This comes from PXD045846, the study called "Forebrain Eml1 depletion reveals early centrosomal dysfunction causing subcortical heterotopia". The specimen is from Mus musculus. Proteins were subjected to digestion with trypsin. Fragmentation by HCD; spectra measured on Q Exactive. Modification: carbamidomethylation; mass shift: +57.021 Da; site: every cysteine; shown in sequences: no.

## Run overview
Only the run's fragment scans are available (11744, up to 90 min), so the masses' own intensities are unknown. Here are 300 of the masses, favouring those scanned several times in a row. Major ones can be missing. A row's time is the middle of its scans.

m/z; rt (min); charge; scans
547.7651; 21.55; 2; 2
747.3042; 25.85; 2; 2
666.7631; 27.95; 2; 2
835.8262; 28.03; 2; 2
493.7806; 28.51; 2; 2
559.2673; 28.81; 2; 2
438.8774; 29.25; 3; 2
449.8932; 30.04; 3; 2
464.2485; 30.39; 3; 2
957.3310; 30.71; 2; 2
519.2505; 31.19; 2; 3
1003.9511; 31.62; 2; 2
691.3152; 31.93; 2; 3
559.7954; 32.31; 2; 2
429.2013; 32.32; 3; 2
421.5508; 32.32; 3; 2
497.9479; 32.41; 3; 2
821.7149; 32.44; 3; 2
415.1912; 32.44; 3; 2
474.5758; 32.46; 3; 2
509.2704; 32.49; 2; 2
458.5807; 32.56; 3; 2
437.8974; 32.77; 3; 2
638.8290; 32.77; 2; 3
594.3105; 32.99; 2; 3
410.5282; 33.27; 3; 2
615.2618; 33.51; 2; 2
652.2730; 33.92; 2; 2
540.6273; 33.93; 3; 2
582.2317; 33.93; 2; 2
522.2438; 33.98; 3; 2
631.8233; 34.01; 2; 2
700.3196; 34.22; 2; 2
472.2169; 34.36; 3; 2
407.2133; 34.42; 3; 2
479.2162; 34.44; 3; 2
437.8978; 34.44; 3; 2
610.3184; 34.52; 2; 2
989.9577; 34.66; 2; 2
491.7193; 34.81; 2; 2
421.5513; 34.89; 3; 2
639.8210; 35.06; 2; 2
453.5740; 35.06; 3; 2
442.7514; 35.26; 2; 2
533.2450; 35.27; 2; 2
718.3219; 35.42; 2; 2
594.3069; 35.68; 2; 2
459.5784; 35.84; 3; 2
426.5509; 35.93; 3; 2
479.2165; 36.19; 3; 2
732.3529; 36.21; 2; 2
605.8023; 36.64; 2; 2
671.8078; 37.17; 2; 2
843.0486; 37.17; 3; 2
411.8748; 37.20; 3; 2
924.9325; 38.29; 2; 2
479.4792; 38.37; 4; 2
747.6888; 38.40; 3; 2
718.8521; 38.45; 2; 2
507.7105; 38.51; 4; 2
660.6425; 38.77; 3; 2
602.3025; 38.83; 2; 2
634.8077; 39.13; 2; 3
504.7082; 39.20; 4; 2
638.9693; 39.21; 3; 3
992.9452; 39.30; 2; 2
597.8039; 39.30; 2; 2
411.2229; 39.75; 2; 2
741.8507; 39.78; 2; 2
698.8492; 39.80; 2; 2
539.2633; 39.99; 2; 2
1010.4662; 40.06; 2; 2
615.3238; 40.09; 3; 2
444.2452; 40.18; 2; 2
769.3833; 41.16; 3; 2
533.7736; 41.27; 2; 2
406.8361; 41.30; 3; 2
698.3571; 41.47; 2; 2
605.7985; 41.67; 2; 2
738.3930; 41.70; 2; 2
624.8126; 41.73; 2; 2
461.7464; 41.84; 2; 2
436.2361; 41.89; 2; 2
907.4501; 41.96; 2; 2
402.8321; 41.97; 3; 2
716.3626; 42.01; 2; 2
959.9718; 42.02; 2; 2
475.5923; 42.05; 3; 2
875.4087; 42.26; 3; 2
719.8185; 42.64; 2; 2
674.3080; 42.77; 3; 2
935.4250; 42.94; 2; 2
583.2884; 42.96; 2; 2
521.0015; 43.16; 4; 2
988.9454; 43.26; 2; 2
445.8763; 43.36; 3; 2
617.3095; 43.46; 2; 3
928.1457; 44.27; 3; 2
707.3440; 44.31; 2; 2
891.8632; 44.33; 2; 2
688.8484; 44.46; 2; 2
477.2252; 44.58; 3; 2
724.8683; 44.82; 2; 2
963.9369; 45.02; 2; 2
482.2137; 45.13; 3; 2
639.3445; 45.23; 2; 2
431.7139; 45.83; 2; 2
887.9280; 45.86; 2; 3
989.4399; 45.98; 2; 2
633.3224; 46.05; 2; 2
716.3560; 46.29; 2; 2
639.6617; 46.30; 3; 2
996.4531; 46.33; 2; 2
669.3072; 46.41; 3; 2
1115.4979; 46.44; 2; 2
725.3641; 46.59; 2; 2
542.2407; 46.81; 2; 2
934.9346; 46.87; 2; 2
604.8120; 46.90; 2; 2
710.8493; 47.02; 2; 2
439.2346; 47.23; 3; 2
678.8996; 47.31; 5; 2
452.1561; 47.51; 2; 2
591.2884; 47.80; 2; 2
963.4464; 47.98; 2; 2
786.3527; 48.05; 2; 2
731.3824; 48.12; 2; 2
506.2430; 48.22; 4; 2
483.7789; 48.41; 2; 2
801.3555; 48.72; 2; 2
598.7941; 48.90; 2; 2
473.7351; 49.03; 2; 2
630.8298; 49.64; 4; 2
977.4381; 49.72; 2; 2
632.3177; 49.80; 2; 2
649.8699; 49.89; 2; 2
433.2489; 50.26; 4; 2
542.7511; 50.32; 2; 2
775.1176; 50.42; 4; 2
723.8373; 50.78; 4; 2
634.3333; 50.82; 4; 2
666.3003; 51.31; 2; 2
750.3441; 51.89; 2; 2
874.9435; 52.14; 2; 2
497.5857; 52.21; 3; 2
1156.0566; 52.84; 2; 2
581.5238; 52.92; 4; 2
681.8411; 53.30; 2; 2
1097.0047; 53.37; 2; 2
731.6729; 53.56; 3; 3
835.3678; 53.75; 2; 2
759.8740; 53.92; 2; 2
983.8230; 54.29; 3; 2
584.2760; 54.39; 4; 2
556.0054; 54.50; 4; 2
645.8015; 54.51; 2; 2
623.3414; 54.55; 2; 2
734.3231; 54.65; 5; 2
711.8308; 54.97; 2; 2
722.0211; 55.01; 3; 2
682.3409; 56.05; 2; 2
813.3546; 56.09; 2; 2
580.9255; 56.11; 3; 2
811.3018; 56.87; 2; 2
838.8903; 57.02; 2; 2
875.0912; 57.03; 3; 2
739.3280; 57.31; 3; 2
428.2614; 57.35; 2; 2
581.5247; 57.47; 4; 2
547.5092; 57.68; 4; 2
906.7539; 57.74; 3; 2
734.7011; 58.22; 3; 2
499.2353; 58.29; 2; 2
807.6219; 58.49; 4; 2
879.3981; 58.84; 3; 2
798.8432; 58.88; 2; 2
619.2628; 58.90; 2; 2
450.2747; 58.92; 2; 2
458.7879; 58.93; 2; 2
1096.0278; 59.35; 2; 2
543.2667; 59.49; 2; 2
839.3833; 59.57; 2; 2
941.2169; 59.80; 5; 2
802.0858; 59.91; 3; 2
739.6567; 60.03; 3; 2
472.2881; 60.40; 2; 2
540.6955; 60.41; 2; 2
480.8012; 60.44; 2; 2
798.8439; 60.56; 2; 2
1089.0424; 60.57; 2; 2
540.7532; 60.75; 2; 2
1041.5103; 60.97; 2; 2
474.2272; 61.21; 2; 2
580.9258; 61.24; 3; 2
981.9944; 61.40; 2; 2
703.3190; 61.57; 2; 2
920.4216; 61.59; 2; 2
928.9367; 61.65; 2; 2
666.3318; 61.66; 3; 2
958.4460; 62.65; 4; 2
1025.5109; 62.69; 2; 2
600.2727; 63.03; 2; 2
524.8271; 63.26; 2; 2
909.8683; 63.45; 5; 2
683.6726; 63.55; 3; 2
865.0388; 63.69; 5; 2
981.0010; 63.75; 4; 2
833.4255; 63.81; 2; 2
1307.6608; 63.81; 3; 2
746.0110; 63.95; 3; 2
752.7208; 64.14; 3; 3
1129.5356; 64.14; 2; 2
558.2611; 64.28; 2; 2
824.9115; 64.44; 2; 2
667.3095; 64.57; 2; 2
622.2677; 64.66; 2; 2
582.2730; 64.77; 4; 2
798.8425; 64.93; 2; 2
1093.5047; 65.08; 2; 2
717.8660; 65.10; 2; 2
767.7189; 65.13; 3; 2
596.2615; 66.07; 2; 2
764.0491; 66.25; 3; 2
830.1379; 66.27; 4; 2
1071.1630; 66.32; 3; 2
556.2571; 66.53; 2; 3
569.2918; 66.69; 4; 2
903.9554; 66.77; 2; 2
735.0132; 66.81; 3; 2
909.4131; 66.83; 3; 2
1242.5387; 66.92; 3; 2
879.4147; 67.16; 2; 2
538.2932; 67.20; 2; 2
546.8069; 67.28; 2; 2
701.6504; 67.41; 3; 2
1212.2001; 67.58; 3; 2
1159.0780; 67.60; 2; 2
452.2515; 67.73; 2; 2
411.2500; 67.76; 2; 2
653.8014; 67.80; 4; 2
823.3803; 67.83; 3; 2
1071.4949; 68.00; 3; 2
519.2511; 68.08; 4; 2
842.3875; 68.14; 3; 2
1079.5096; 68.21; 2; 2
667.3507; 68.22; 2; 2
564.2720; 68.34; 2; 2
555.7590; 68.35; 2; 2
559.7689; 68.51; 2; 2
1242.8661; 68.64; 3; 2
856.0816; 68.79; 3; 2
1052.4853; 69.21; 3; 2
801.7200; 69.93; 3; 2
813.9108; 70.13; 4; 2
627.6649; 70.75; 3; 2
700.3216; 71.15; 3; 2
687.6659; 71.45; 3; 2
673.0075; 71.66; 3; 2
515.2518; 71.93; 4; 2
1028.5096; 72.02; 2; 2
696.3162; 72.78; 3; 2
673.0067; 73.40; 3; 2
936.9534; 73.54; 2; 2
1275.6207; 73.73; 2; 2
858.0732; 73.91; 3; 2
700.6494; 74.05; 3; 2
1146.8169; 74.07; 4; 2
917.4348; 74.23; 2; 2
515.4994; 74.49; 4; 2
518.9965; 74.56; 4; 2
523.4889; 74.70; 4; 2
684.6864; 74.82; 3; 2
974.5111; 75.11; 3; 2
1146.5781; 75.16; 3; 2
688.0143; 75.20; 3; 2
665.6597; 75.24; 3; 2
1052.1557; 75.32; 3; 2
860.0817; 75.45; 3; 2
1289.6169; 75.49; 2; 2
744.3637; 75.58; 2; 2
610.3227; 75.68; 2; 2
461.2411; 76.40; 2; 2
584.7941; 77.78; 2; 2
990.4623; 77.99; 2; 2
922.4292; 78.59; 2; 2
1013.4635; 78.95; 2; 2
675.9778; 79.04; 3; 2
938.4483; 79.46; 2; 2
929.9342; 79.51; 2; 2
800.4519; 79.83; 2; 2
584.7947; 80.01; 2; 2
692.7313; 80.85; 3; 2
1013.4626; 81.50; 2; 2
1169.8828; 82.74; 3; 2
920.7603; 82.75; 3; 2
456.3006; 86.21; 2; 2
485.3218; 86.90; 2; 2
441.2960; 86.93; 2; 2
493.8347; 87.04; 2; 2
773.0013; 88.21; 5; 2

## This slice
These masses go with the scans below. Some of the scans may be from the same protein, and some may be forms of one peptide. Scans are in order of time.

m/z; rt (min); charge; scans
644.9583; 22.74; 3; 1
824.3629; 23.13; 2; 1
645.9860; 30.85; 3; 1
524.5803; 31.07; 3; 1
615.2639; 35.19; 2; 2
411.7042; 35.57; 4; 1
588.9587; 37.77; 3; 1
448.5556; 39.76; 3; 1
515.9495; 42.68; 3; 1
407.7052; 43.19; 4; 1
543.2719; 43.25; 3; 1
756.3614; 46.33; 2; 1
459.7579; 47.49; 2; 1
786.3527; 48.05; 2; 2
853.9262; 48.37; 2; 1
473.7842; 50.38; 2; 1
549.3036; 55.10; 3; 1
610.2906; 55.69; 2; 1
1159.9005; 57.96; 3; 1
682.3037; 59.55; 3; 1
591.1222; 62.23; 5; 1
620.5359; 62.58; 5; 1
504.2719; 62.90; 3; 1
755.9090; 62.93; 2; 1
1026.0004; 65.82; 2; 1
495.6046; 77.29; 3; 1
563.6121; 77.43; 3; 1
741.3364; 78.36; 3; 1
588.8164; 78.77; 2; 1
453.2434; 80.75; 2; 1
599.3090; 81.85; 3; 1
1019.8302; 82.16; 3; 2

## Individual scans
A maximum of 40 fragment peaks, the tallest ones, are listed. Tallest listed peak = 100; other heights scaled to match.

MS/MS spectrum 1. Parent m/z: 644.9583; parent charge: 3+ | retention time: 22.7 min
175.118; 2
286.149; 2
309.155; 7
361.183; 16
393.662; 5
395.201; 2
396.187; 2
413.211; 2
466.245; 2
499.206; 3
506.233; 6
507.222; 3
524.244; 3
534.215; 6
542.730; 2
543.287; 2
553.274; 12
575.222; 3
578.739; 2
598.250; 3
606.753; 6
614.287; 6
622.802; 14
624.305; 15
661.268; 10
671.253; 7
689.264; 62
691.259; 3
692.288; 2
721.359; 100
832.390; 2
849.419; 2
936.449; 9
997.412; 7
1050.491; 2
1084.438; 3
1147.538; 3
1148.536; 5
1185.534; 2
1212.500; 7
Suggested sequence: ERECNPPNSQPASYQR, 0.99
Source protein: Peptidyl-prolyl cis-trans isomerase G (Ppig, A2AR02)
Marked peaks: {"y1": 175.118, "b2": 286.149, "int NPP": 309.155, "y6(2+)": 361.183, "b6(2+)": 393.662, "int PPNS": 396.187, "b8(2+)": 499.206, "int PPNSQ": 524.244, "b9-NH3(2+)": 534.215, "b9(2+)": 542.730, "y4": 553.274, "b4": 575.222, "b10(2+)": 606.753, "y11-NH3(2+)": 614.287, "y11(2+)": 622.802, "y5": 624.305, "a5": 661.268, "b5-H2O": 671.253, "b5": 689.264, "y6": 721.359, "y7-NH3": 832.390, "y7": 849.419, "y8": 936.449, "b8": 997.412, "y9": 1050.491, "b9": 1084.438, "y10": 1147.538, "b10": 1212.500}

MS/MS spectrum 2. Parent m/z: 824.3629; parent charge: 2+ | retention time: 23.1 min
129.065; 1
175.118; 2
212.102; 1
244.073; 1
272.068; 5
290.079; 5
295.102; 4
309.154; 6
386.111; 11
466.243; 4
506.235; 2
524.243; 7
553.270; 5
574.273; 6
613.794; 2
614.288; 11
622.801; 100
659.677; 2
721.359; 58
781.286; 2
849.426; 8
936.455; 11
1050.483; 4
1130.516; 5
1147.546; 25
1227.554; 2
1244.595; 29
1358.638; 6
Against scan 1, this peptide measures about 285.14 Da lighter. Recurring here: scan 1's y1, y4, y6, y7, y8, y9, y10 and y11(2+). Moved by the same mass: that scan's b4 to 290.079 (b2 here).
Suggested sequence: ECNPPNSQPASYQR, 0.99
Source protein: Peptidyl-prolyl cis-trans isomerase G (Ppig, A2AR02)
Marked peaks: {"y1": 175.118, "int NP": 212.102, "b2-H2O": 272.068, "b2": 290.079, "int NPP": 309.154, "b3-H2O": 386.111, "y3": 466.243, "int PPNSQ": 524.243, "y4": 553.270, "y10(2+)": 574.273, "y11-H2O(2+)": 613.794, "y11-NH3(2+)": 614.288, "y11(2+)": 622.801, "y6": 721.359, "b7-H2O": 781.286, "y7": 849.426, "y8": 936.455, "y9": 1050.483, "y10-NH3": 1130.516, "y10": 1147.546, "y11-NH3": 1227.554, "y11": 1244.595, "y12": 1358.638}

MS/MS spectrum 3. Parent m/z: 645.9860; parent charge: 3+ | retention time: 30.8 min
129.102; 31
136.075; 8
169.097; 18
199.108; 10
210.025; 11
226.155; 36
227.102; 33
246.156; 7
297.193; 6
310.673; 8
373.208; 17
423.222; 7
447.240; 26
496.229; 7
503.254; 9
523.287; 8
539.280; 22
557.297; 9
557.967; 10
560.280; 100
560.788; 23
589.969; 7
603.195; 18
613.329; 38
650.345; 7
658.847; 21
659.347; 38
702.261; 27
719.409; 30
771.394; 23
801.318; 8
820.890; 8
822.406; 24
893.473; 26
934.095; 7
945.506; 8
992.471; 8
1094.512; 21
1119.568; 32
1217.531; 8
Suggested sequence: no peptide assigned

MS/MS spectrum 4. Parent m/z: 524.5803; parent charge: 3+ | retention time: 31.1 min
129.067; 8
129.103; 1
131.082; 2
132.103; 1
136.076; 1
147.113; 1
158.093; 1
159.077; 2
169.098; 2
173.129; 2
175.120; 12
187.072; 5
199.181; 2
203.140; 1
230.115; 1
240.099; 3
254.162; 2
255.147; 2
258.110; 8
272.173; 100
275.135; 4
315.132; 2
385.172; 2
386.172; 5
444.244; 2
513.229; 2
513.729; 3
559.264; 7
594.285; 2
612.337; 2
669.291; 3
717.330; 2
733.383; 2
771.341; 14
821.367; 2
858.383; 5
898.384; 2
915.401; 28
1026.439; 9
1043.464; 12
Suggested sequence: unassigned

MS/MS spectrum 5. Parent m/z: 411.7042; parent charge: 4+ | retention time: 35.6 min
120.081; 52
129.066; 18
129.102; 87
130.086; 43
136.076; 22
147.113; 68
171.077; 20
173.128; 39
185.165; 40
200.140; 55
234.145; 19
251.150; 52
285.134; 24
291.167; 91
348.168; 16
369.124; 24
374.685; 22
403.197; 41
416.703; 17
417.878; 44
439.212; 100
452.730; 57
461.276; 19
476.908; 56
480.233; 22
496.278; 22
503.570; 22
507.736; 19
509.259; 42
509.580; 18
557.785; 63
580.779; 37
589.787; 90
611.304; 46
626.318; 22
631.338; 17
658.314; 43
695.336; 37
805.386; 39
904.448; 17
Suggested sequence: TNLHFQAHSM[Oxidation]GLGSK, 0.99
Source protein: Pyruvate carboxylase, mitochondrial (Pc, Q05920)
Marked peaks: {"Imm-F": 120.081, "y1-H2O": 129.102, "y1-NH3": 130.086, "y1": 147.113, "y2": 234.145, "int LH": 251.150, "int HF": 285.134, "y3": 291.167, "y8(2+)": 416.703, "y12(3+)": 439.212, "y5": 461.276, "y13(3+)": 476.908, "y10-NH3(2+)": 507.736, "y11-CH4SO(2+)": 557.785, "y11-H2O(2+)": 580.779, "y11(2+)": 589.787, "y12-CH4SO(2+)": 626.318, "y7-CH4SO": 631.338, "y12(2+)": 658.314, "y7": 695.336}

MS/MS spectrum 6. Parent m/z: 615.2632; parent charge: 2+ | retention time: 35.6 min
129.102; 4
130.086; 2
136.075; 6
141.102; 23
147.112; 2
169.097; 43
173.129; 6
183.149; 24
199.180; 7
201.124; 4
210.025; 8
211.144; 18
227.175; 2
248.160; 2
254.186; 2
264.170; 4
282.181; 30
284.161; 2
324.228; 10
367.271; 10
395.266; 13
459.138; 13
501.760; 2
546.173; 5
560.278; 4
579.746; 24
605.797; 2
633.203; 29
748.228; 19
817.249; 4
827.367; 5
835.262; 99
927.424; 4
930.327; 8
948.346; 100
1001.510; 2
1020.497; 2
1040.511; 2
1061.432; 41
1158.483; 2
Suggested sequence: no reliable match

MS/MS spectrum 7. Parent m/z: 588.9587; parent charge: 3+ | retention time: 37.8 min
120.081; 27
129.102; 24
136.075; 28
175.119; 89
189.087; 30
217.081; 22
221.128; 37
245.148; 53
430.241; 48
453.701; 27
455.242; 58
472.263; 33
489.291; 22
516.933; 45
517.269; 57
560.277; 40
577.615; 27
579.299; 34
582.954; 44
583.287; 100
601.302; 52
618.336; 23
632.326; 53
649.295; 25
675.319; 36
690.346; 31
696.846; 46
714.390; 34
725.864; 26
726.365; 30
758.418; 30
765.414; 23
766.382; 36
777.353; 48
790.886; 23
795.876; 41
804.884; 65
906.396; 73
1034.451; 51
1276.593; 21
Suggested sequence: SEREFQEQLESARR, 0.99
Source protein: Methylcrotonoyl-CoA carboxylase subunit alpha, mitochondrial (Mccc1, Q99MR8)
Marked peaks: {"Imm-F": 120.081, "y1": 175.119, "a2": 189.087, "b2": 217.081, "y4(2+)": 245.148, "y7(2+)": 430.241, "b7(2+)": 453.701, "y4-NH3": 472.263, "y4": 489.291, "y12(3+)": 516.933, "y12(3+) M+1": 517.269, "precursor-H2O(3+)": 582.954, "precursor-NH3(3+)": 583.287, "y5-NH3": 601.302, "y5": 618.336, "y10(2+)": 632.326, "b5": 649.295, "y11(2+)": 696.846, "y6-NH3": 714.390, "y12-NH3(2+)": 766.382, "b6": 777.353, "b13(2+)": 795.876, "b7": 906.396, "b8": 1034.451, "b10": 1276.593}

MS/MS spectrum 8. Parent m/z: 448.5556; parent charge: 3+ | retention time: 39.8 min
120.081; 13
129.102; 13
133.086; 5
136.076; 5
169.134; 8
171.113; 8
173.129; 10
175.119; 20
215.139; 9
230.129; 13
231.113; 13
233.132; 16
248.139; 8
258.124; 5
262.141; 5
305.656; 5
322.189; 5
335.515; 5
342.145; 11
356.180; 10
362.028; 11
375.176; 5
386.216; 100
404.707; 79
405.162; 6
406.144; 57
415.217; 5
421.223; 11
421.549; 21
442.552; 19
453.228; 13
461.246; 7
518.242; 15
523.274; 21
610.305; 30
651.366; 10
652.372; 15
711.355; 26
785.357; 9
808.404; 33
Suggested sequence: QFM[Oxidation]LPTSHPNR, 0.99
Source protein: Acetyl-CoA carboxylase 1 (Acaca, Q5SWU9)
Marked peaks: {"Imm-F": 120.081, "y1": 175.119, "a2": 248.139, "b2-H2O": 258.124, "y4(2+)": 262.141, "y5(2+)": 305.656, "y6(2+)": 356.180, "y3": 386.216, "y7(2+)": 404.707, "b3-H2O": 405.162, "b3-NH3": 406.144, "precursor-H2O(3+)": 442.552, "y8(2+)": 461.246, "b4-H2O": 518.242, "y4": 523.274, "y5": 610.305, "y6": 711.355, "y7": 808.404}

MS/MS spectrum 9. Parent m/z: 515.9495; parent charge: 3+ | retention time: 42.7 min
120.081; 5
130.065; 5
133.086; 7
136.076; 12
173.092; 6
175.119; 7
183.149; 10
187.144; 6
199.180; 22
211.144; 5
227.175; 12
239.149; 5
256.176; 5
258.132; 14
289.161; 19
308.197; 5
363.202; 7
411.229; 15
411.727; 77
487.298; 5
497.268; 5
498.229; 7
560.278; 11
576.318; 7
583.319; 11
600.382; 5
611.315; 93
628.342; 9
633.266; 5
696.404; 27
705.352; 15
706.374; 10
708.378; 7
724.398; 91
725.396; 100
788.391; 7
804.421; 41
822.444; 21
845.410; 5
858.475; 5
Suggested sequence: VRPEEIPPIPENR, 0.99
Source protein: Peptidyl-prolyl cis-trans isomerase G (Ppig, A2AR02)
Marked peaks: {"b2-NH3(2+)": 120.081, "y1": 175.119, "int IP-CO": 183.149, "int IP": 211.144, "b2-NH3": 239.149, "b2": 256.176, "y4(2+)": 258.132, "y2": 289.161, "int IPP": 308.197, "y6(2+)": 363.202, "b7(2+)": 411.229, "y7(2+)": 411.727, "y4-NH3": 498.229, "a5": 583.319, "b5": 611.315, "y5": 628.342, "a6": 696.404, "b6": 724.398, "y6": 725.396, "b7-NH3": 804.421, "y7": 822.444}

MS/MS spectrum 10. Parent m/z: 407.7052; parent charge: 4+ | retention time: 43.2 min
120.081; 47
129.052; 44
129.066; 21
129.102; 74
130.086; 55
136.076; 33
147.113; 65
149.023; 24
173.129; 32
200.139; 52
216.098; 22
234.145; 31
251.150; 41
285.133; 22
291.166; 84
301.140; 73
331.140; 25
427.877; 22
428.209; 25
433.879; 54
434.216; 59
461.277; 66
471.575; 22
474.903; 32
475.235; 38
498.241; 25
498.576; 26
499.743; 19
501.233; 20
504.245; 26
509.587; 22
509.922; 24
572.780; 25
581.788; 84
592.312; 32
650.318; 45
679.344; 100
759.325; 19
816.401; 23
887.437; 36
Compared with scan 5, this peptide measures about 16.00 Da lighter. Shared peaks include that scan's y1, y2, y3 and y5. Shifted by that mass, divided by the ion's charge: scan 5's y7 to 679.344, y11(2+) to 581.788, y12(2+) to 650.318, y12(3+) to 433.879, y13(3+) to 471.575.
Suggested sequence: TNLHFQAHSMGLGSK, 0.99
Source protein: Pyruvate carboxylase, mitochondrial (Pc, Q05920)
Marked peaks: {"Imm-F": 120.081, "y1-H2O": 129.102, "y1-NH3": 130.086, "y1": 147.113, "b2": 216.098, "y2": 234.145, "int LH": 251.150, "int HF": 285.133, "y3": 291.166, "y12(3+)": 433.879, "y12(3+) M+1": 434.216, "y5": 461.277, "y13(3+)": 471.575, "b8(2+)": 475.235, "y10-NH3(2+)": 499.743, "y14(3+)": 509.587, "y14(3+) M+1": 509.922, "y11-H2O(2+)": 572.780, "y11(2+)": 581.788, "y6": 592.312, "y12(2+)": 650.318, "y7": 679.344, "y8": 816.401, "y9": 887.437}

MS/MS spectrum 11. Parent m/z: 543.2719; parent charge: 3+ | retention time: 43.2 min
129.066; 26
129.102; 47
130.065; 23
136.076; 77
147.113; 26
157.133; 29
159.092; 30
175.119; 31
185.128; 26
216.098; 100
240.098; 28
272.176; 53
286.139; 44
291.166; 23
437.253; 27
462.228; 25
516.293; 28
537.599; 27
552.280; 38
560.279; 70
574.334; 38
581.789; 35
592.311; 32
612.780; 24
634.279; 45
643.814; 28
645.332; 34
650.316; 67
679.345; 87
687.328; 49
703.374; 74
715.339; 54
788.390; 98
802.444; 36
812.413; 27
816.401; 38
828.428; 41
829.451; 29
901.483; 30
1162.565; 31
Same neutral mass as scan 10, at another charge and at about the same time. The peaks in common include that scan's b2, y1, y3, y6, y7, y8, y11(2+) and y12(2+).
Suggested sequence: TNLHFQAHSMGLGSK, 0.99
Source protein: Pyruvate carboxylase, mitochondrial (Pc, Q05920)
Marked peaks: {"y1-H2O": 129.102, "y1": 147.113, "b2": 216.098, "y3": 291.166, "precursor-NH3(3+)": 537.599, "y11(2+)": 581.789, "y6": 592.311, "b11(2+)": 612.780, "y12(2+)": 650.316, "y7": 679.345, "b7": 812.413, "y8": 816.401, "y11": 1162.565}

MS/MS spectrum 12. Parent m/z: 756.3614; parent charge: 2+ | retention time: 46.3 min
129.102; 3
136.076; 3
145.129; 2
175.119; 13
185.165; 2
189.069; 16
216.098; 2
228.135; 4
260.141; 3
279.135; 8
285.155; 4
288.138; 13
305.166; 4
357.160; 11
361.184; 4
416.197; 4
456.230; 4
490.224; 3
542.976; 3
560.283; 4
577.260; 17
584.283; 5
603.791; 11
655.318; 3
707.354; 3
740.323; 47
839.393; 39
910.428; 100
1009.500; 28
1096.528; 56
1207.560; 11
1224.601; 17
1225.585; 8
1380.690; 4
Suggested sequence: MGVQSVAVYSEADR, 0.99
Source protein: Methylcrotonoyl-CoA carboxylase subunit alpha, mitochondrial (Mccc1, Q99MR8)
Marked peaks: {"Imm-Y": 136.076, "y1": 175.119, "b2": 189.069, "int QS": 216.098, "int VQ": 228.135, "a3": 260.141, "int GVQ": 285.155, "b3": 288.138, "y3": 361.184, "b4": 416.197, "y4": 490.224, "y5": 577.260, "b6-H2O": 584.283, "y11-H2O(2+)": 603.791, "b7-H2O": 655.318, "y6": 740.323, "y7": 839.393, "y8": 910.428, "y9": 1009.500, "y10": 1096.528, "y11-NH3": 1207.560, "y11": 1224.601, "y13": 1380.690}

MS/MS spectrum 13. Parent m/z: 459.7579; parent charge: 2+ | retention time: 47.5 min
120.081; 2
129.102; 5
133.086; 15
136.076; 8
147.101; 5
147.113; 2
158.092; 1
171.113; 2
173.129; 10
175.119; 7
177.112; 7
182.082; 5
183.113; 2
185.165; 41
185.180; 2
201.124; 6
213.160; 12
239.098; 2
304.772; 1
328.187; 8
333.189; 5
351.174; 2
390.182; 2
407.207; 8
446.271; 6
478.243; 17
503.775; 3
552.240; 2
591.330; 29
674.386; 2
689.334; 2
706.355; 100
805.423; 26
Suggested sequence: IVFPEWK, 0.40
Source protein: Zinc finger protein 426 (Znf426, Q8R1D1), if the peptide is right
Marked peaks: {"Imm-F": 120.081, "y1-H2O": 129.102, "y1": 147.113, "a2": 185.165, "b2": 213.160, "y2": 333.189, "y5-NH3": 689.334, "y5": 706.355, "y6": 805.423}

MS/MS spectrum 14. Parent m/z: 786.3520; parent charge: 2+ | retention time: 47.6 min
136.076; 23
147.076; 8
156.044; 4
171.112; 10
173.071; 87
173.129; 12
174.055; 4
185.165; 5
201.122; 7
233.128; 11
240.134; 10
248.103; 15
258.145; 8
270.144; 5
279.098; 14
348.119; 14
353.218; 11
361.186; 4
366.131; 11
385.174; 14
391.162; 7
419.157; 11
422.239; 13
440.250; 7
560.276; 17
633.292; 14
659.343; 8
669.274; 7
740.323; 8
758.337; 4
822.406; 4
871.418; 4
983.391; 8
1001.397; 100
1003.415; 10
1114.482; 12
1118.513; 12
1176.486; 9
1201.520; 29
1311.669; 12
Suggested sequence: unknown

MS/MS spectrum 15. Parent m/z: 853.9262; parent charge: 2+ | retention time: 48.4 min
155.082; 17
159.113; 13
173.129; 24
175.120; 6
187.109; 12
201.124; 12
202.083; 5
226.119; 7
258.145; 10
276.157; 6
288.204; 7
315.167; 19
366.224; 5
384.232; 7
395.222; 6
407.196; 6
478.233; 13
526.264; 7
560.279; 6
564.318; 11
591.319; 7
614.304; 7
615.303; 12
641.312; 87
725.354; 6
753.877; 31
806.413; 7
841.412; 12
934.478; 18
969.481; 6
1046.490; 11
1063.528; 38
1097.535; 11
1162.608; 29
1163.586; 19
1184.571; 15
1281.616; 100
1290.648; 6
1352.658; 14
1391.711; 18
Suggested sequence: SIGPAPSQQSYLAMEK, 0.99
Source protein: Methylcrotonoyl-CoA carboxylase subunit alpha, mitochondrial (Mccc1, Q99MR8)
Marked peaks: {"int GP": 155.082, "a2": 173.129, "b2": 201.124, "int GPA": 226.119, "b3": 258.145, "y2": 276.157, "y3": 407.196, "y4": 478.233, "y5": 591.319, "y11(2+)": 641.312, "y13(2+)": 725.354, "y14(2+)": 753.877, "y7": 841.412, "y8": 969.481, "y9": 1097.535, "y10": 1184.571, "y11": 1281.616, "y12": 1352.658}

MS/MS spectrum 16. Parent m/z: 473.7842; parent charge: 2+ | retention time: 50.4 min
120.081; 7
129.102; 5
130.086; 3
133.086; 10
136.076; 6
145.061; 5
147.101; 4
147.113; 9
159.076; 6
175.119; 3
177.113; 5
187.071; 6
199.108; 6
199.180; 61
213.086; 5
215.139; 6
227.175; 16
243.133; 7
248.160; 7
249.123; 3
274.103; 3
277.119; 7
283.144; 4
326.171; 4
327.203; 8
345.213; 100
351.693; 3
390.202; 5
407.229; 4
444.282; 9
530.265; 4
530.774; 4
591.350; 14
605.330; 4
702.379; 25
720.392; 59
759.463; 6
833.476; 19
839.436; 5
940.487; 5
Suggested sequence: IIEFVPTK, 0.99
Source protein: Acetyl-CoA carboxylase 1 (Acaca, Q5SWU9)
Marked peaks: {"Imm-F": 120.081, "y1-H2O": 129.102, "y1-NH3": 130.086, "y1": 147.113, "int PT": 199.108, "a2": 199.180, "int IE-CO": 215.139, "b2": 227.175, "int IE": 243.133, "y2": 248.160, "int EF-CO": 249.123, "int EF": 277.119, "y3-H2O": 327.203, "y3": 345.213, "y6-H2O(2+)": 351.693, "int IEF": 390.202, "y4": 444.282, "y5": 591.350, "y6-H2O": 702.379, "y6": 720.392, "y7": 833.476}

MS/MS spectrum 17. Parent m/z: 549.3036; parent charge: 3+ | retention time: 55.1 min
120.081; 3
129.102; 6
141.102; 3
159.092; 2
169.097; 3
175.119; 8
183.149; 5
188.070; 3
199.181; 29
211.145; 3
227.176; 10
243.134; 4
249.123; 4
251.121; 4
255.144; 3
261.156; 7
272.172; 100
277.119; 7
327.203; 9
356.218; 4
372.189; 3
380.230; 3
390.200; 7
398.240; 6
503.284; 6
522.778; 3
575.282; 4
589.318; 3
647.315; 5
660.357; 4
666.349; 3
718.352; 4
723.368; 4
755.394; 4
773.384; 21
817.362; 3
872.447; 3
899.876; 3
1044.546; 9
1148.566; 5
Suggested sequence: IIEFVPTKAPYDPR, 0.99
Source protein: Acetyl-CoA carboxylase 1 (Acaca, Q5SWU9)
Marked peaks: {"Imm-F": 120.081, "int AP-CO": 141.102, "int AP": 169.097, "y1": 175.119, "a2": 199.181, "b2": 227.176, "int IE": 243.134, "int EF-CO": 249.123, "y2-NH3": 255.144, "y2": 272.172, "int EF": 277.119, "int PTK": 327.203, "b3": 356.218, "int IEF-H2O": 372.189, "int IEF": 390.200, "int PTKA": 398.240, "b4": 503.284, "y9(2+)": 522.778, "y5": 647.315, "y6": 718.352, "y9": 1044.546}

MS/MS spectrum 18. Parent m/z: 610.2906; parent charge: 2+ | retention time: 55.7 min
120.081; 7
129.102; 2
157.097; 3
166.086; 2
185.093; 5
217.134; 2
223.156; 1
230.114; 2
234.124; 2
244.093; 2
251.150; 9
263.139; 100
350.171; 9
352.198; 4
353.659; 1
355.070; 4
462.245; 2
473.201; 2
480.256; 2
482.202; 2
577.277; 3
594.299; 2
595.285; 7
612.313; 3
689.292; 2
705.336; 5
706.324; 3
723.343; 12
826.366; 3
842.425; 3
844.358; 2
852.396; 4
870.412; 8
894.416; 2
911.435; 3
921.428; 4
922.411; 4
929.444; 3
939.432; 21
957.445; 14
Suggested sequence: LHTQDQFSPF, 0.99
Source protein: Methylcrotonoyl-CoA carboxylase subunit alpha, mitochondrial (Mccc1, Q99MR8)
Marked peaks: {"Imm-F": 120.081, "int SP-CO": 157.097, "y1": 166.086, "int SP": 185.093, "a2": 223.156, "int TQ": 230.114, "int QD": 244.093, "b2": 251.150, "y2": 263.139, "y3": 350.171, "b3": 352.198, "b6-NH3(2+)": 353.659, "b4-H2O": 462.245, "int TQDQ": 473.201, "b4": 480.256, "int HTQD": 482.202, "b5-H2O": 577.277, "b5": 595.285, "b6-H2O": 705.336, "b6": 723.343, "b7-H2O": 852.396, "b7": 870.412, "a8": 929.444, "b8-H2O": 939.432, "b8": 957.445}

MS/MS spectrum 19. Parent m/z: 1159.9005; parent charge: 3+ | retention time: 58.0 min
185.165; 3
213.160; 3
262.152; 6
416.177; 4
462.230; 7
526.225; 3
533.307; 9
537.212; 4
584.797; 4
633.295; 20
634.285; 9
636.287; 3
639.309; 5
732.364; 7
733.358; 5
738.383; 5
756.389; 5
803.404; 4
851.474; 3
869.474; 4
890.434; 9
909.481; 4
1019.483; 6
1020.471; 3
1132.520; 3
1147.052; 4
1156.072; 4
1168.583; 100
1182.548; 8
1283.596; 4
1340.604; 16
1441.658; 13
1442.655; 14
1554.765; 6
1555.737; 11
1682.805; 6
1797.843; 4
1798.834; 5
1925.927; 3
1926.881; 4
Suggested sequence: none found

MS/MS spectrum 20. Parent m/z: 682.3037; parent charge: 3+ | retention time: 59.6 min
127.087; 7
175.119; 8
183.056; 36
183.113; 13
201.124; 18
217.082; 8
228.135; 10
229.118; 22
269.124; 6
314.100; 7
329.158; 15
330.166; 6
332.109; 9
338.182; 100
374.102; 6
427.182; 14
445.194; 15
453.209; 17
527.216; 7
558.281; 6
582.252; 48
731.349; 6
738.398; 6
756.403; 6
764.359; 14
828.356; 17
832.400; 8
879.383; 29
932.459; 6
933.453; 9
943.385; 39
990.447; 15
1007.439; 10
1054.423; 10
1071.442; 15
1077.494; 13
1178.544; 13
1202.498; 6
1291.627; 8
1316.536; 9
Suggested sequence: LDSELK[Carbamyl]NMQDM[Oxidation]VEDYR, 0.90
Source protein: Keratin, type II cytoskeletal 1 (KRT1, P04264, Homo sapiens) (or a close relative), a common contaminant
Marked peaks: {"y1": 175.119, "a2": 201.124, "int SE": 217.082, "b2": 229.118, "int DSE-H2O": 314.100, "int SEL": 330.166, "int DSE": 332.109, "y2": 338.182, "b4-H2O": 427.182, "b4": 445.194, "y3": 453.209, "y8-H2O(2+)": 527.216, "b5": 558.281, "y4": 582.252, "y6-CH4SO": 764.359, "y6": 828.356, "y7-CH4SO": 879.383, "y7": 943.385, "y8-CH4SO": 1007.439, "y8-NH3": 1054.423, "y8": 1071.442, "y10": 1316.536}

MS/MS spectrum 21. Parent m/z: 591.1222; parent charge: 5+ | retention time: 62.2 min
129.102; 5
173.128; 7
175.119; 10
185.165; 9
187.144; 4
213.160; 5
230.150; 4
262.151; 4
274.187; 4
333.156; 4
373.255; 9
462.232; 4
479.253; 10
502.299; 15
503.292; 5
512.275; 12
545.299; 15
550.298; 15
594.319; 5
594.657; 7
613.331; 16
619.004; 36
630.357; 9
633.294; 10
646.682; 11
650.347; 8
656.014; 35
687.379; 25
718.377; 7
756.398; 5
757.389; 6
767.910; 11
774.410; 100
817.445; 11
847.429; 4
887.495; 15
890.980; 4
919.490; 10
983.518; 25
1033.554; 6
Suggested sequence: ITTKPTPHLDGHHVVFGQVISGQEVVR, 0.99
Source protein: Peptidyl-prolyl cis-trans isomerase G (Ppig, A2AR02)
Marked peaks: {"y1": 175.119, "int VI-CO": 185.165, "a2": 187.144, "int VI": 213.160, "int TK": 230.150, "y2": 274.187, "int FGQ": 333.156, "y3": 373.255, "b13(3+)": 479.253, "y4": 502.299, "b14(3+)": 512.275, "b15(3+)": 545.299, "b16(3+)": 594.319, "b16(3+) M+1": 594.657, "b17(3+)": 613.331, "y5": 630.357, "b18(3+)": 656.014, "y6": 687.379, "b13(2+)": 718.377, "y7-H2O": 756.398, "y7-NH3": 757.389, "b14(2+)": 767.910, "y7": 774.410, "b15(2+)": 817.445, "y8": 887.495, "b16(2+)": 890.980, "b17(2+)": 919.490, "b18(2+)": 983.518}

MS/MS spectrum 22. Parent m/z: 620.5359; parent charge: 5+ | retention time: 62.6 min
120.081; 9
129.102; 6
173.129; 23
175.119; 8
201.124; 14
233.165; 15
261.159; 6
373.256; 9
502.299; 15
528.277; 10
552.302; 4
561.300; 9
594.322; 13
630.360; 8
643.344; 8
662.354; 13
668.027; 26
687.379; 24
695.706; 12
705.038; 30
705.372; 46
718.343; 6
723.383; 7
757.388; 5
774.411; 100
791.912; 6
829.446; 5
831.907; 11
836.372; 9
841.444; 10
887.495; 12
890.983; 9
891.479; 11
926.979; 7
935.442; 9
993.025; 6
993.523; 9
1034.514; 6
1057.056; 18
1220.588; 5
Compared with scan 21, this peptide measures about 147.07 Da heavier. Recurring here: that scan's y1, y3, y4, y5, y6, y7 and y8. Moved by the same mass, divided by the ion's charge: that scan's b13(2+) to 791.912 (b14(2+) here), b13(3+) to 528.277 (b14(3+) here), b14(2+) to 841.444 (b15(2+) here), b14(3+) to 561.300 (b15(3+) here), b15(2+) to 890.983 (b16(2+) here).
Suggested sequence: FITTKPTPHLDGHHVVFGQVISGQEVVR, 0.99
Source protein: Peptidyl-prolyl cis-trans isomerase G (Ppig, A2AR02)
Marked peaks: {"Imm-F": 120.081, "int IS-CO": 173.129, "y1": 175.119, "int IS": 201.124, "a2": 233.165, "b2": 261.159, "y3": 373.256, "y4": 502.299, "b14(3+)": 528.277, "b15(3+)": 561.300, "b16(3+)": 594.322, "y5": 630.360, "b17(3+)": 643.344, "b18(3+)": 662.354, "y6": 687.379, "b19(3+)": 705.038, "b19(3+) M+1": 705.372, "b13(2+)": 723.383, "y7-NH3": 757.388, "y7": 774.411, "b14(2+)": 791.912, "b15(2+)": 841.444, "y8": 887.495, "b16(2+)": 890.983, "b16(2+) M+1": 891.479, "b18(2+)": 993.025, "b18(2+) M+1": 993.523, "b19(2+)": 1057.056}

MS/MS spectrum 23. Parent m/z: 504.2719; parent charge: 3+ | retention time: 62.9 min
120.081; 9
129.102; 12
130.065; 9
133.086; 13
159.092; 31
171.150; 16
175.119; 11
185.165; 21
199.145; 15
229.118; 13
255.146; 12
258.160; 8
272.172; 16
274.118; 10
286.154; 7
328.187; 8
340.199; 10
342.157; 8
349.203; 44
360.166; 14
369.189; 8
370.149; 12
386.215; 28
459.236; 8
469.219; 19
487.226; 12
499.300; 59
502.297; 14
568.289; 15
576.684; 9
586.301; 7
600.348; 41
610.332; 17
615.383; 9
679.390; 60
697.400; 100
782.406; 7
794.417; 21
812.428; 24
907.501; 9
Suggested sequence: GGSWVVIDPTINPR, 0.99
Source protein: Acetyl-CoA carboxylase 1 (Acaca, Q5SWU9)
Marked peaks: {"Imm-W": 159.092, "int VV-CO": 171.150, "y1": 175.119, "int VV": 199.145, "int ID": 229.118, "y2-NH3": 255.146, "int WV-CO": 258.160, "y2": 272.172, "int SW": 274.118, "int WV": 286.154, "int VID": 328.187, "y6-H2O(2+)": 340.199, "y6(2+)": 349.203, "y3-NH3": 369.189, "b4-H2O": 370.149, "y3": 386.215, "a5": 459.236, "b5-H2O": 469.219, "b5": 487.226, "y4": 499.300, "b6-H2O": 568.289, "b6": 586.301, "y5": 600.348, "y6-H2O": 679.390, "y6": 697.400, "y7-H2O": 794.417, "y7": 812.428, "y8-H2O": 907.501}

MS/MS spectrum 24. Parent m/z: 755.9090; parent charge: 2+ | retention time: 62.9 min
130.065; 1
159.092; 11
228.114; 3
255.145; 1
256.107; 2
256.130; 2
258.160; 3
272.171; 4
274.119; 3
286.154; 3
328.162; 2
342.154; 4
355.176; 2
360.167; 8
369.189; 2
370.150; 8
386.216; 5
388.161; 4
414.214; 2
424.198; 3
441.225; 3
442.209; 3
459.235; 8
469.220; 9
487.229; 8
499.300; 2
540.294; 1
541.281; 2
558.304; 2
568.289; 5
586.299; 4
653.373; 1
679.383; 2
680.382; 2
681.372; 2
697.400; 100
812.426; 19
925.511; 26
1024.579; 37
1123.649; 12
Same neutral mass as scan 23, in a different charge state and at about the same time. Shared peaks include scan 23's b5, b6, y2, y3, y4, y6 and y7.
Suggested sequence: GGSWVVIDPTINPR, 0.90
Source protein: Acetyl-CoA carboxylase 1 (Acaca, Q5SWU9)
Marked peaks: {"Imm-W": 159.092, "y2-NH3": 255.145, "int SW-H2O": 256.107, "int WV-CO": 258.160, "y2": 272.171, "int SW": 274.119, "int WV": 286.154, "a4": 360.167, "y3-NH3": 369.189, "b4-H2O": 370.150, "y3": 386.216, "b4": 388.161, "a5": 459.235, "b5-H2O": 469.220, "b5": 487.229, "y4": 499.300, "a6": 558.304, "b6-H2O": 568.289, "b6": 586.299, "y6-H2O": 679.383, "b7-H2O": 681.372, "y6": 697.400, "y7": 812.426, "y8": 925.511, "y9": 1024.579, "y10": 1123.649}

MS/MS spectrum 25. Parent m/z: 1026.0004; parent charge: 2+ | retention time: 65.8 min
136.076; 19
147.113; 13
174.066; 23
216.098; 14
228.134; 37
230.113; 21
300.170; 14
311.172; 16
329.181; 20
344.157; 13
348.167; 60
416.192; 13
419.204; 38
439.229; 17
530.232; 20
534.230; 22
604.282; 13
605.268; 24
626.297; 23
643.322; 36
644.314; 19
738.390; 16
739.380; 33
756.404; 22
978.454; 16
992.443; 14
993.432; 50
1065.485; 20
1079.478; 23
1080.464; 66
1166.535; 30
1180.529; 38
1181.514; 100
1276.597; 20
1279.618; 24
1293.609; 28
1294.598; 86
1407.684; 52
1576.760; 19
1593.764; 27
Suggested sequence: unassigned

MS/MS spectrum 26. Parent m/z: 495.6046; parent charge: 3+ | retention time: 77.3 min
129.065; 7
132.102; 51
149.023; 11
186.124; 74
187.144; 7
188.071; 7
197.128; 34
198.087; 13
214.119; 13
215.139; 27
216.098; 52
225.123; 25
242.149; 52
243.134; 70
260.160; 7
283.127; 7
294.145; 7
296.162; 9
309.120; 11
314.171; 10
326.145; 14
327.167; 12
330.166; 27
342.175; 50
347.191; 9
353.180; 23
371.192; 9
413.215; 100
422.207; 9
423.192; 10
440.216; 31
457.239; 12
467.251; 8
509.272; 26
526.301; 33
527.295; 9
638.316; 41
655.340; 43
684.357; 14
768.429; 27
Suggested sequence: NVQALEIELQSQL, 0.99
Source protein: Keratin, type I cytoskeletal 10 (KRT10, P13645, Homo sapiens) (or a close relative), a common contaminant
Marked peaks: {"y1": 132.102, "a2": 186.124, "int QS-H2O": 198.087, "b2": 214.119, "int QS": 216.098, "y2-H2O": 242.149, "y2-NH3": 243.134, "y2": 260.160, "int ALE-H2O": 296.162, "int ALE": 314.171, "y3-NH3": 330.166, "b3": 342.175, "y3": 347.191, "int ELQ-H2O": 353.180, "int ELQ": 371.192, "b4": 413.215, "y4-H2O": 457.239, "b5-NH3": 509.272, "b5": 526.301, "b6-NH3": 638.316, "b6": 655.340, "b7": 768.429}

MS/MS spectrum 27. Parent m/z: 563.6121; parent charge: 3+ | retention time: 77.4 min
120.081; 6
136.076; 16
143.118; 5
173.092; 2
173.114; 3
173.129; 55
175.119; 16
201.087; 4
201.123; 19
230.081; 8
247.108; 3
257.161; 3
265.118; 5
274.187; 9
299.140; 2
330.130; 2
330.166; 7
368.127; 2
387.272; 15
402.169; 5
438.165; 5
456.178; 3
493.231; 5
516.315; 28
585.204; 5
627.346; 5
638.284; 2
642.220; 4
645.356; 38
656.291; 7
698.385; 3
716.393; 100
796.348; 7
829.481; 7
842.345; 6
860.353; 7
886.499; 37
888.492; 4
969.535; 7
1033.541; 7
Suggested sequence: SLEYYM[Oxidation]GLAEELVR, 0.99
Source protein: Pyruvate carboxylase, mitochondrial (Pc, Q05920)
Marked peaks: {"Imm-Y": 136.076, "int AE-CO": 173.092, "a2": 173.129, "y1": 175.119, "int AE": 201.087, "b2": 201.123, "y2-NH3": 257.161, "y2": 274.187, "int AEE": 330.130, "b3": 330.166, "int YM[Oxidation]G": 368.127, "y3": 387.272, "int EYY-H2O": 438.165, "int EYY": 456.178, "b4": 493.231, "y4": 516.315, "y5-H2O": 627.346, "b5-H2O": 638.284, "y5": 645.356, "b5": 656.291, "y6-H2O": 698.385, "y6": 716.393, "b7-CH4SO": 796.348, "y7": 829.481, "b7-H2O": 842.345, "b7": 860.353, "y8": 886.499, "y9-CH4SO": 969.535, "y9": 1033.541}

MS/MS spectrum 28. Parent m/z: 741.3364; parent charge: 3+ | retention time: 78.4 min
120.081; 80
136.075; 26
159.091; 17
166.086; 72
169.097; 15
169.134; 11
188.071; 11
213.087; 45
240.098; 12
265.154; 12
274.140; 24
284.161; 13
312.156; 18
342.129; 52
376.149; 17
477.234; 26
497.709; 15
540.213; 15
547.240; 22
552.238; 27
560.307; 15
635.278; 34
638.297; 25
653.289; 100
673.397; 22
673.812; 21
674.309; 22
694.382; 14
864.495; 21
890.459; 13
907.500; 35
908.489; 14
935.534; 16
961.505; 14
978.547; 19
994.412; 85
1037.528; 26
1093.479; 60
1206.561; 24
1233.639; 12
Suggested sequence: HGEEVTPEDVLSAAM[Oxidation]YPDVF, 0.90
Source protein: Pyruvate carboxylase, mitochondrial (Pc, Q05920)
Marked peaks: {"Imm-F": 120.081, "Imm-Y": 136.075, "y1": 166.086, "int PD": 213.087, "y2": 265.154, "int PDV": 312.156, "int PED": 342.129, "int YPD": 376.149, "y4": 477.234, "b9(2+)": 497.709, "b10(2+)": 547.240, "b5": 552.238, "b6-H2O": 635.278, "b12-H2O(2+)": 638.297, "b6": 653.289, "b13-H2O(2+)": 673.812, "b13-H2O(2+) M+1": 674.309, "b9": 994.412, "b10": 1093.479, "b11": 1206.561}

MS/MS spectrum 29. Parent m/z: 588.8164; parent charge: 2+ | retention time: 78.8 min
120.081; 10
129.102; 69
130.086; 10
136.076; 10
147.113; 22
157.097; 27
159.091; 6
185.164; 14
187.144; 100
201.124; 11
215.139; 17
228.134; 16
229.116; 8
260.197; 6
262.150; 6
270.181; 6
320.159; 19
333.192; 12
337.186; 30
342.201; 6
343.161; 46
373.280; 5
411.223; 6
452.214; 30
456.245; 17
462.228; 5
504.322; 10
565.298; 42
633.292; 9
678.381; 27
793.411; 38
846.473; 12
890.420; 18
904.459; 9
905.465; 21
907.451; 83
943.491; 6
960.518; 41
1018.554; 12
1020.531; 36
Suggested sequence: GVINDILDW[Trp->Kynurenin]K, 0.90
Source protein: Acetyl-CoA carboxylase 1 (Acaca, Q5SWU9)
Marked peaks: {"a2": 129.102, "y1-NH3": 130.086, "y1": 147.113, "b2": 157.097, "Imm-W": 159.091, "int DI-CO": 201.124, "int IN": 228.134, "int DI": 229.116, "b3": 270.181, "y2-NH3": 320.159, "y2": 337.186, "int DIL": 342.201, "int IND": 343.161, "y3": 452.214, "int INDI": 456.245, "y4": 565.298, "y5": 678.381, "y6": 793.411, "y7-NH3": 890.420, "y7": 907.451, "y8": 1020.531}

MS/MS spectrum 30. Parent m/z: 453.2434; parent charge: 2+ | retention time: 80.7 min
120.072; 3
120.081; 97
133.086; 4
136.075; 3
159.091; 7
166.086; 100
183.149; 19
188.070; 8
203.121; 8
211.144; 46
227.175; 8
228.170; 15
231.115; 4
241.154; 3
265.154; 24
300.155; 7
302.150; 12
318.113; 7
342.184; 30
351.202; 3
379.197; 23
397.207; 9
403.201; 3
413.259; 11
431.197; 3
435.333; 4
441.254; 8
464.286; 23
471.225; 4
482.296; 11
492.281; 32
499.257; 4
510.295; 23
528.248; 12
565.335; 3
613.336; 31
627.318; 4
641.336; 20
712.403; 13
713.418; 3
Suggested sequence: EGLPLMVF, 0.98
Source protein: Acetyl-CoA carboxylase 1 (Acaca, Q5SWU9)
Marked peaks: {"Imm-F": 120.081, "y1": 166.086, "int LP-CO": 183.149, "int MV-CO": 203.121, "int LP": 211.144, "int MV": 231.115, "y2": 265.154, "b3": 300.155, "int PLM": 342.184, "b4-H2O": 379.197, "b4": 397.207, "int PLMV": 441.254, "a5": 482.296, "b5-H2O": 492.281, "b5": 510.295, "a6": 613.336, "b6": 641.336}

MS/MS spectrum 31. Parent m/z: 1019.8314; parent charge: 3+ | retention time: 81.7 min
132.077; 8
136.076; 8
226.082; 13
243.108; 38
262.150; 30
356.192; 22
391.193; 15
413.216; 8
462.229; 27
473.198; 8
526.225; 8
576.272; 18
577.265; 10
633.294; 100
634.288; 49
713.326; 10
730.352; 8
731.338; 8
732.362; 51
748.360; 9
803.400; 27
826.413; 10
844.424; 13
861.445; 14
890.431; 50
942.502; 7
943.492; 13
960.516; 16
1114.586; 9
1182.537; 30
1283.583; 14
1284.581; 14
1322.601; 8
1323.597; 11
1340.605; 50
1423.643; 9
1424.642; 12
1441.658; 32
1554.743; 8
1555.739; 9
Suggested sequence: no confident match

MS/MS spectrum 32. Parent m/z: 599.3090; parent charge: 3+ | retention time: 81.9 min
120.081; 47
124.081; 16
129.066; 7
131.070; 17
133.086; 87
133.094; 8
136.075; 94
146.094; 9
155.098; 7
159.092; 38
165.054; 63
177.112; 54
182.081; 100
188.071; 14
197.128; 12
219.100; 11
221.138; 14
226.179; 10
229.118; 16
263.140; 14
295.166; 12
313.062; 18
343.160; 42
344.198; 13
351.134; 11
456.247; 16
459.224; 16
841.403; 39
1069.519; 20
Suggested sequence: LDNLQQEIDFLTALY, 0.99
Source protein: Keratin, type II cytoskeletal 1 (KRT1, P04264, Homo sapiens) (or a close relative), a common contaminant
Marked peaks: {"Imm-F": 120.081, "Imm-Y": 136.075, "y1": 182.081, "b2": 229.118, "y2": 295.166, "b3": 343.160, "b4": 456.247, "b7": 841.403, "b9": 1069.519}

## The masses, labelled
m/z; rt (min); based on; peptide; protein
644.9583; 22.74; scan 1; ERECNPPNSQPASYQR; Ppig
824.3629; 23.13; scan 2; ECNPPNSQPASYQR; Ppig
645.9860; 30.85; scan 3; unlabelled; -
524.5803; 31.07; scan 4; unlabelled; -
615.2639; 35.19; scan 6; unlabelled; -
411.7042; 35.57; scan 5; TNLHFQAHSM[Oxidation]GLGSK; Pc
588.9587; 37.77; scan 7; SEREFQEQLESARR; Mccc1
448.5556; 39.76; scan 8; QFM[Oxidation]LPTSHPNR; Acaca
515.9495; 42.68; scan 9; VRPEEIPPIPENR; Ppig
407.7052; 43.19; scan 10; TNLHFQAHSMGLGSK; Pc
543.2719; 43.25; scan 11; TNLHFQAHSMGLGSK; Pc
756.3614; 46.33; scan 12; MGVQSVAVYSEADR; Mccc1
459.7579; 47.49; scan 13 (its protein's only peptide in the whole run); IVFPEWK (only a guess); Znf426, if the peptide is right (rests on one peptide)
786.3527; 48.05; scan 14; unlabelled; -
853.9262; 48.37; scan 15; SIGPAPSQQSYLAMEK; Mccc1
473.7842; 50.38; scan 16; IIEFVPTK; Acaca
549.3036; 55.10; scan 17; IIEFVPTKAPYDPR; Acaca
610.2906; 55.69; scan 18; LHTQDQFSPF; Mccc1
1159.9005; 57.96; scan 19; unlabelled; -
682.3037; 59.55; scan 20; LDSELK[Carbamyl]NMQDM[Oxidation]VEDYR; KRT1 of Homo sapiens (or a close relative), a contaminant
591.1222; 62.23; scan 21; ITTKPTPHLDGHHVVFGQVISGQEVVR; Ppig
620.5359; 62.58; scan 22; FITTKPTPHLDGHHVVFGQVISGQEVVR; Ppig
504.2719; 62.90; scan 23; GGSWVVIDPTINPR; Acaca
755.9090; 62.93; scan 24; GGSWVVIDPTINPR; Acaca
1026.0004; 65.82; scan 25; unlabelled; -
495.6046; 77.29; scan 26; NVQALEIELQSQL; KRT10 of Homo sapiens (or a close relative), a contaminant
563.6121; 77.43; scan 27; SLEYYM[Oxidation]GLAEELVR; Pc
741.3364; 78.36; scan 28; HGEEVTPEDVLSAAM[Oxidation]YPDVF; Pc
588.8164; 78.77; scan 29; GVINDILDW[Trp->Kynurenin]K; Acaca
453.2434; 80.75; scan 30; EGLPLMVF; Acaca
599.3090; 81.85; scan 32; LDNLQQEIDFLTALY; KRT1 of Homo sapiens (or a close relative), a contaminant
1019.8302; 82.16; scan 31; unlabelled; -

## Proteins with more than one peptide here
- Scans 1, 2, 9, 21 and 22: 5 peptides of Peptidyl-prolyl cis-trans isomerase G (Ppig, A2AR02). These scans cover residues 125-152, 270-282 and 305-320 of its 752 residues.
- Scans 5, 10, 11, 27 and 28: 3 peptides of Pyruvate carboxylase, mitochondrial (Pc, Q05920). These scans cover residues 719-732, 872-886 and 998-1017 of its 1178 residues.
- Scans 7, 12, 15 and 18: 4 peptides of Methylcrotonoyl-CoA carboxylase subunit alpha, mitochondrial (Mccc1, Q99MR8). These scans cover residues 67-80, 93-108, 216-229 and 524-533 of its 717 residues.
- Scans 8, 16, 17, 23, 24, 29 and 30: 6 peptides of Acetyl-CoA carboxylase 1 (Acaca, Q5SWU9). These scans cover residues 1180-1190, 1921-1934, 2035-2042, 2089-2102 and 2199-2208 of its 2345 residues.
- Scans 20 and 32: 2 peptides of Keratin, type II cytoskeletal 1 (KRT1, P04264, Homo sapiens), a common contaminant. These scans cover residues 252-267 and 305-319 of its 644 residues.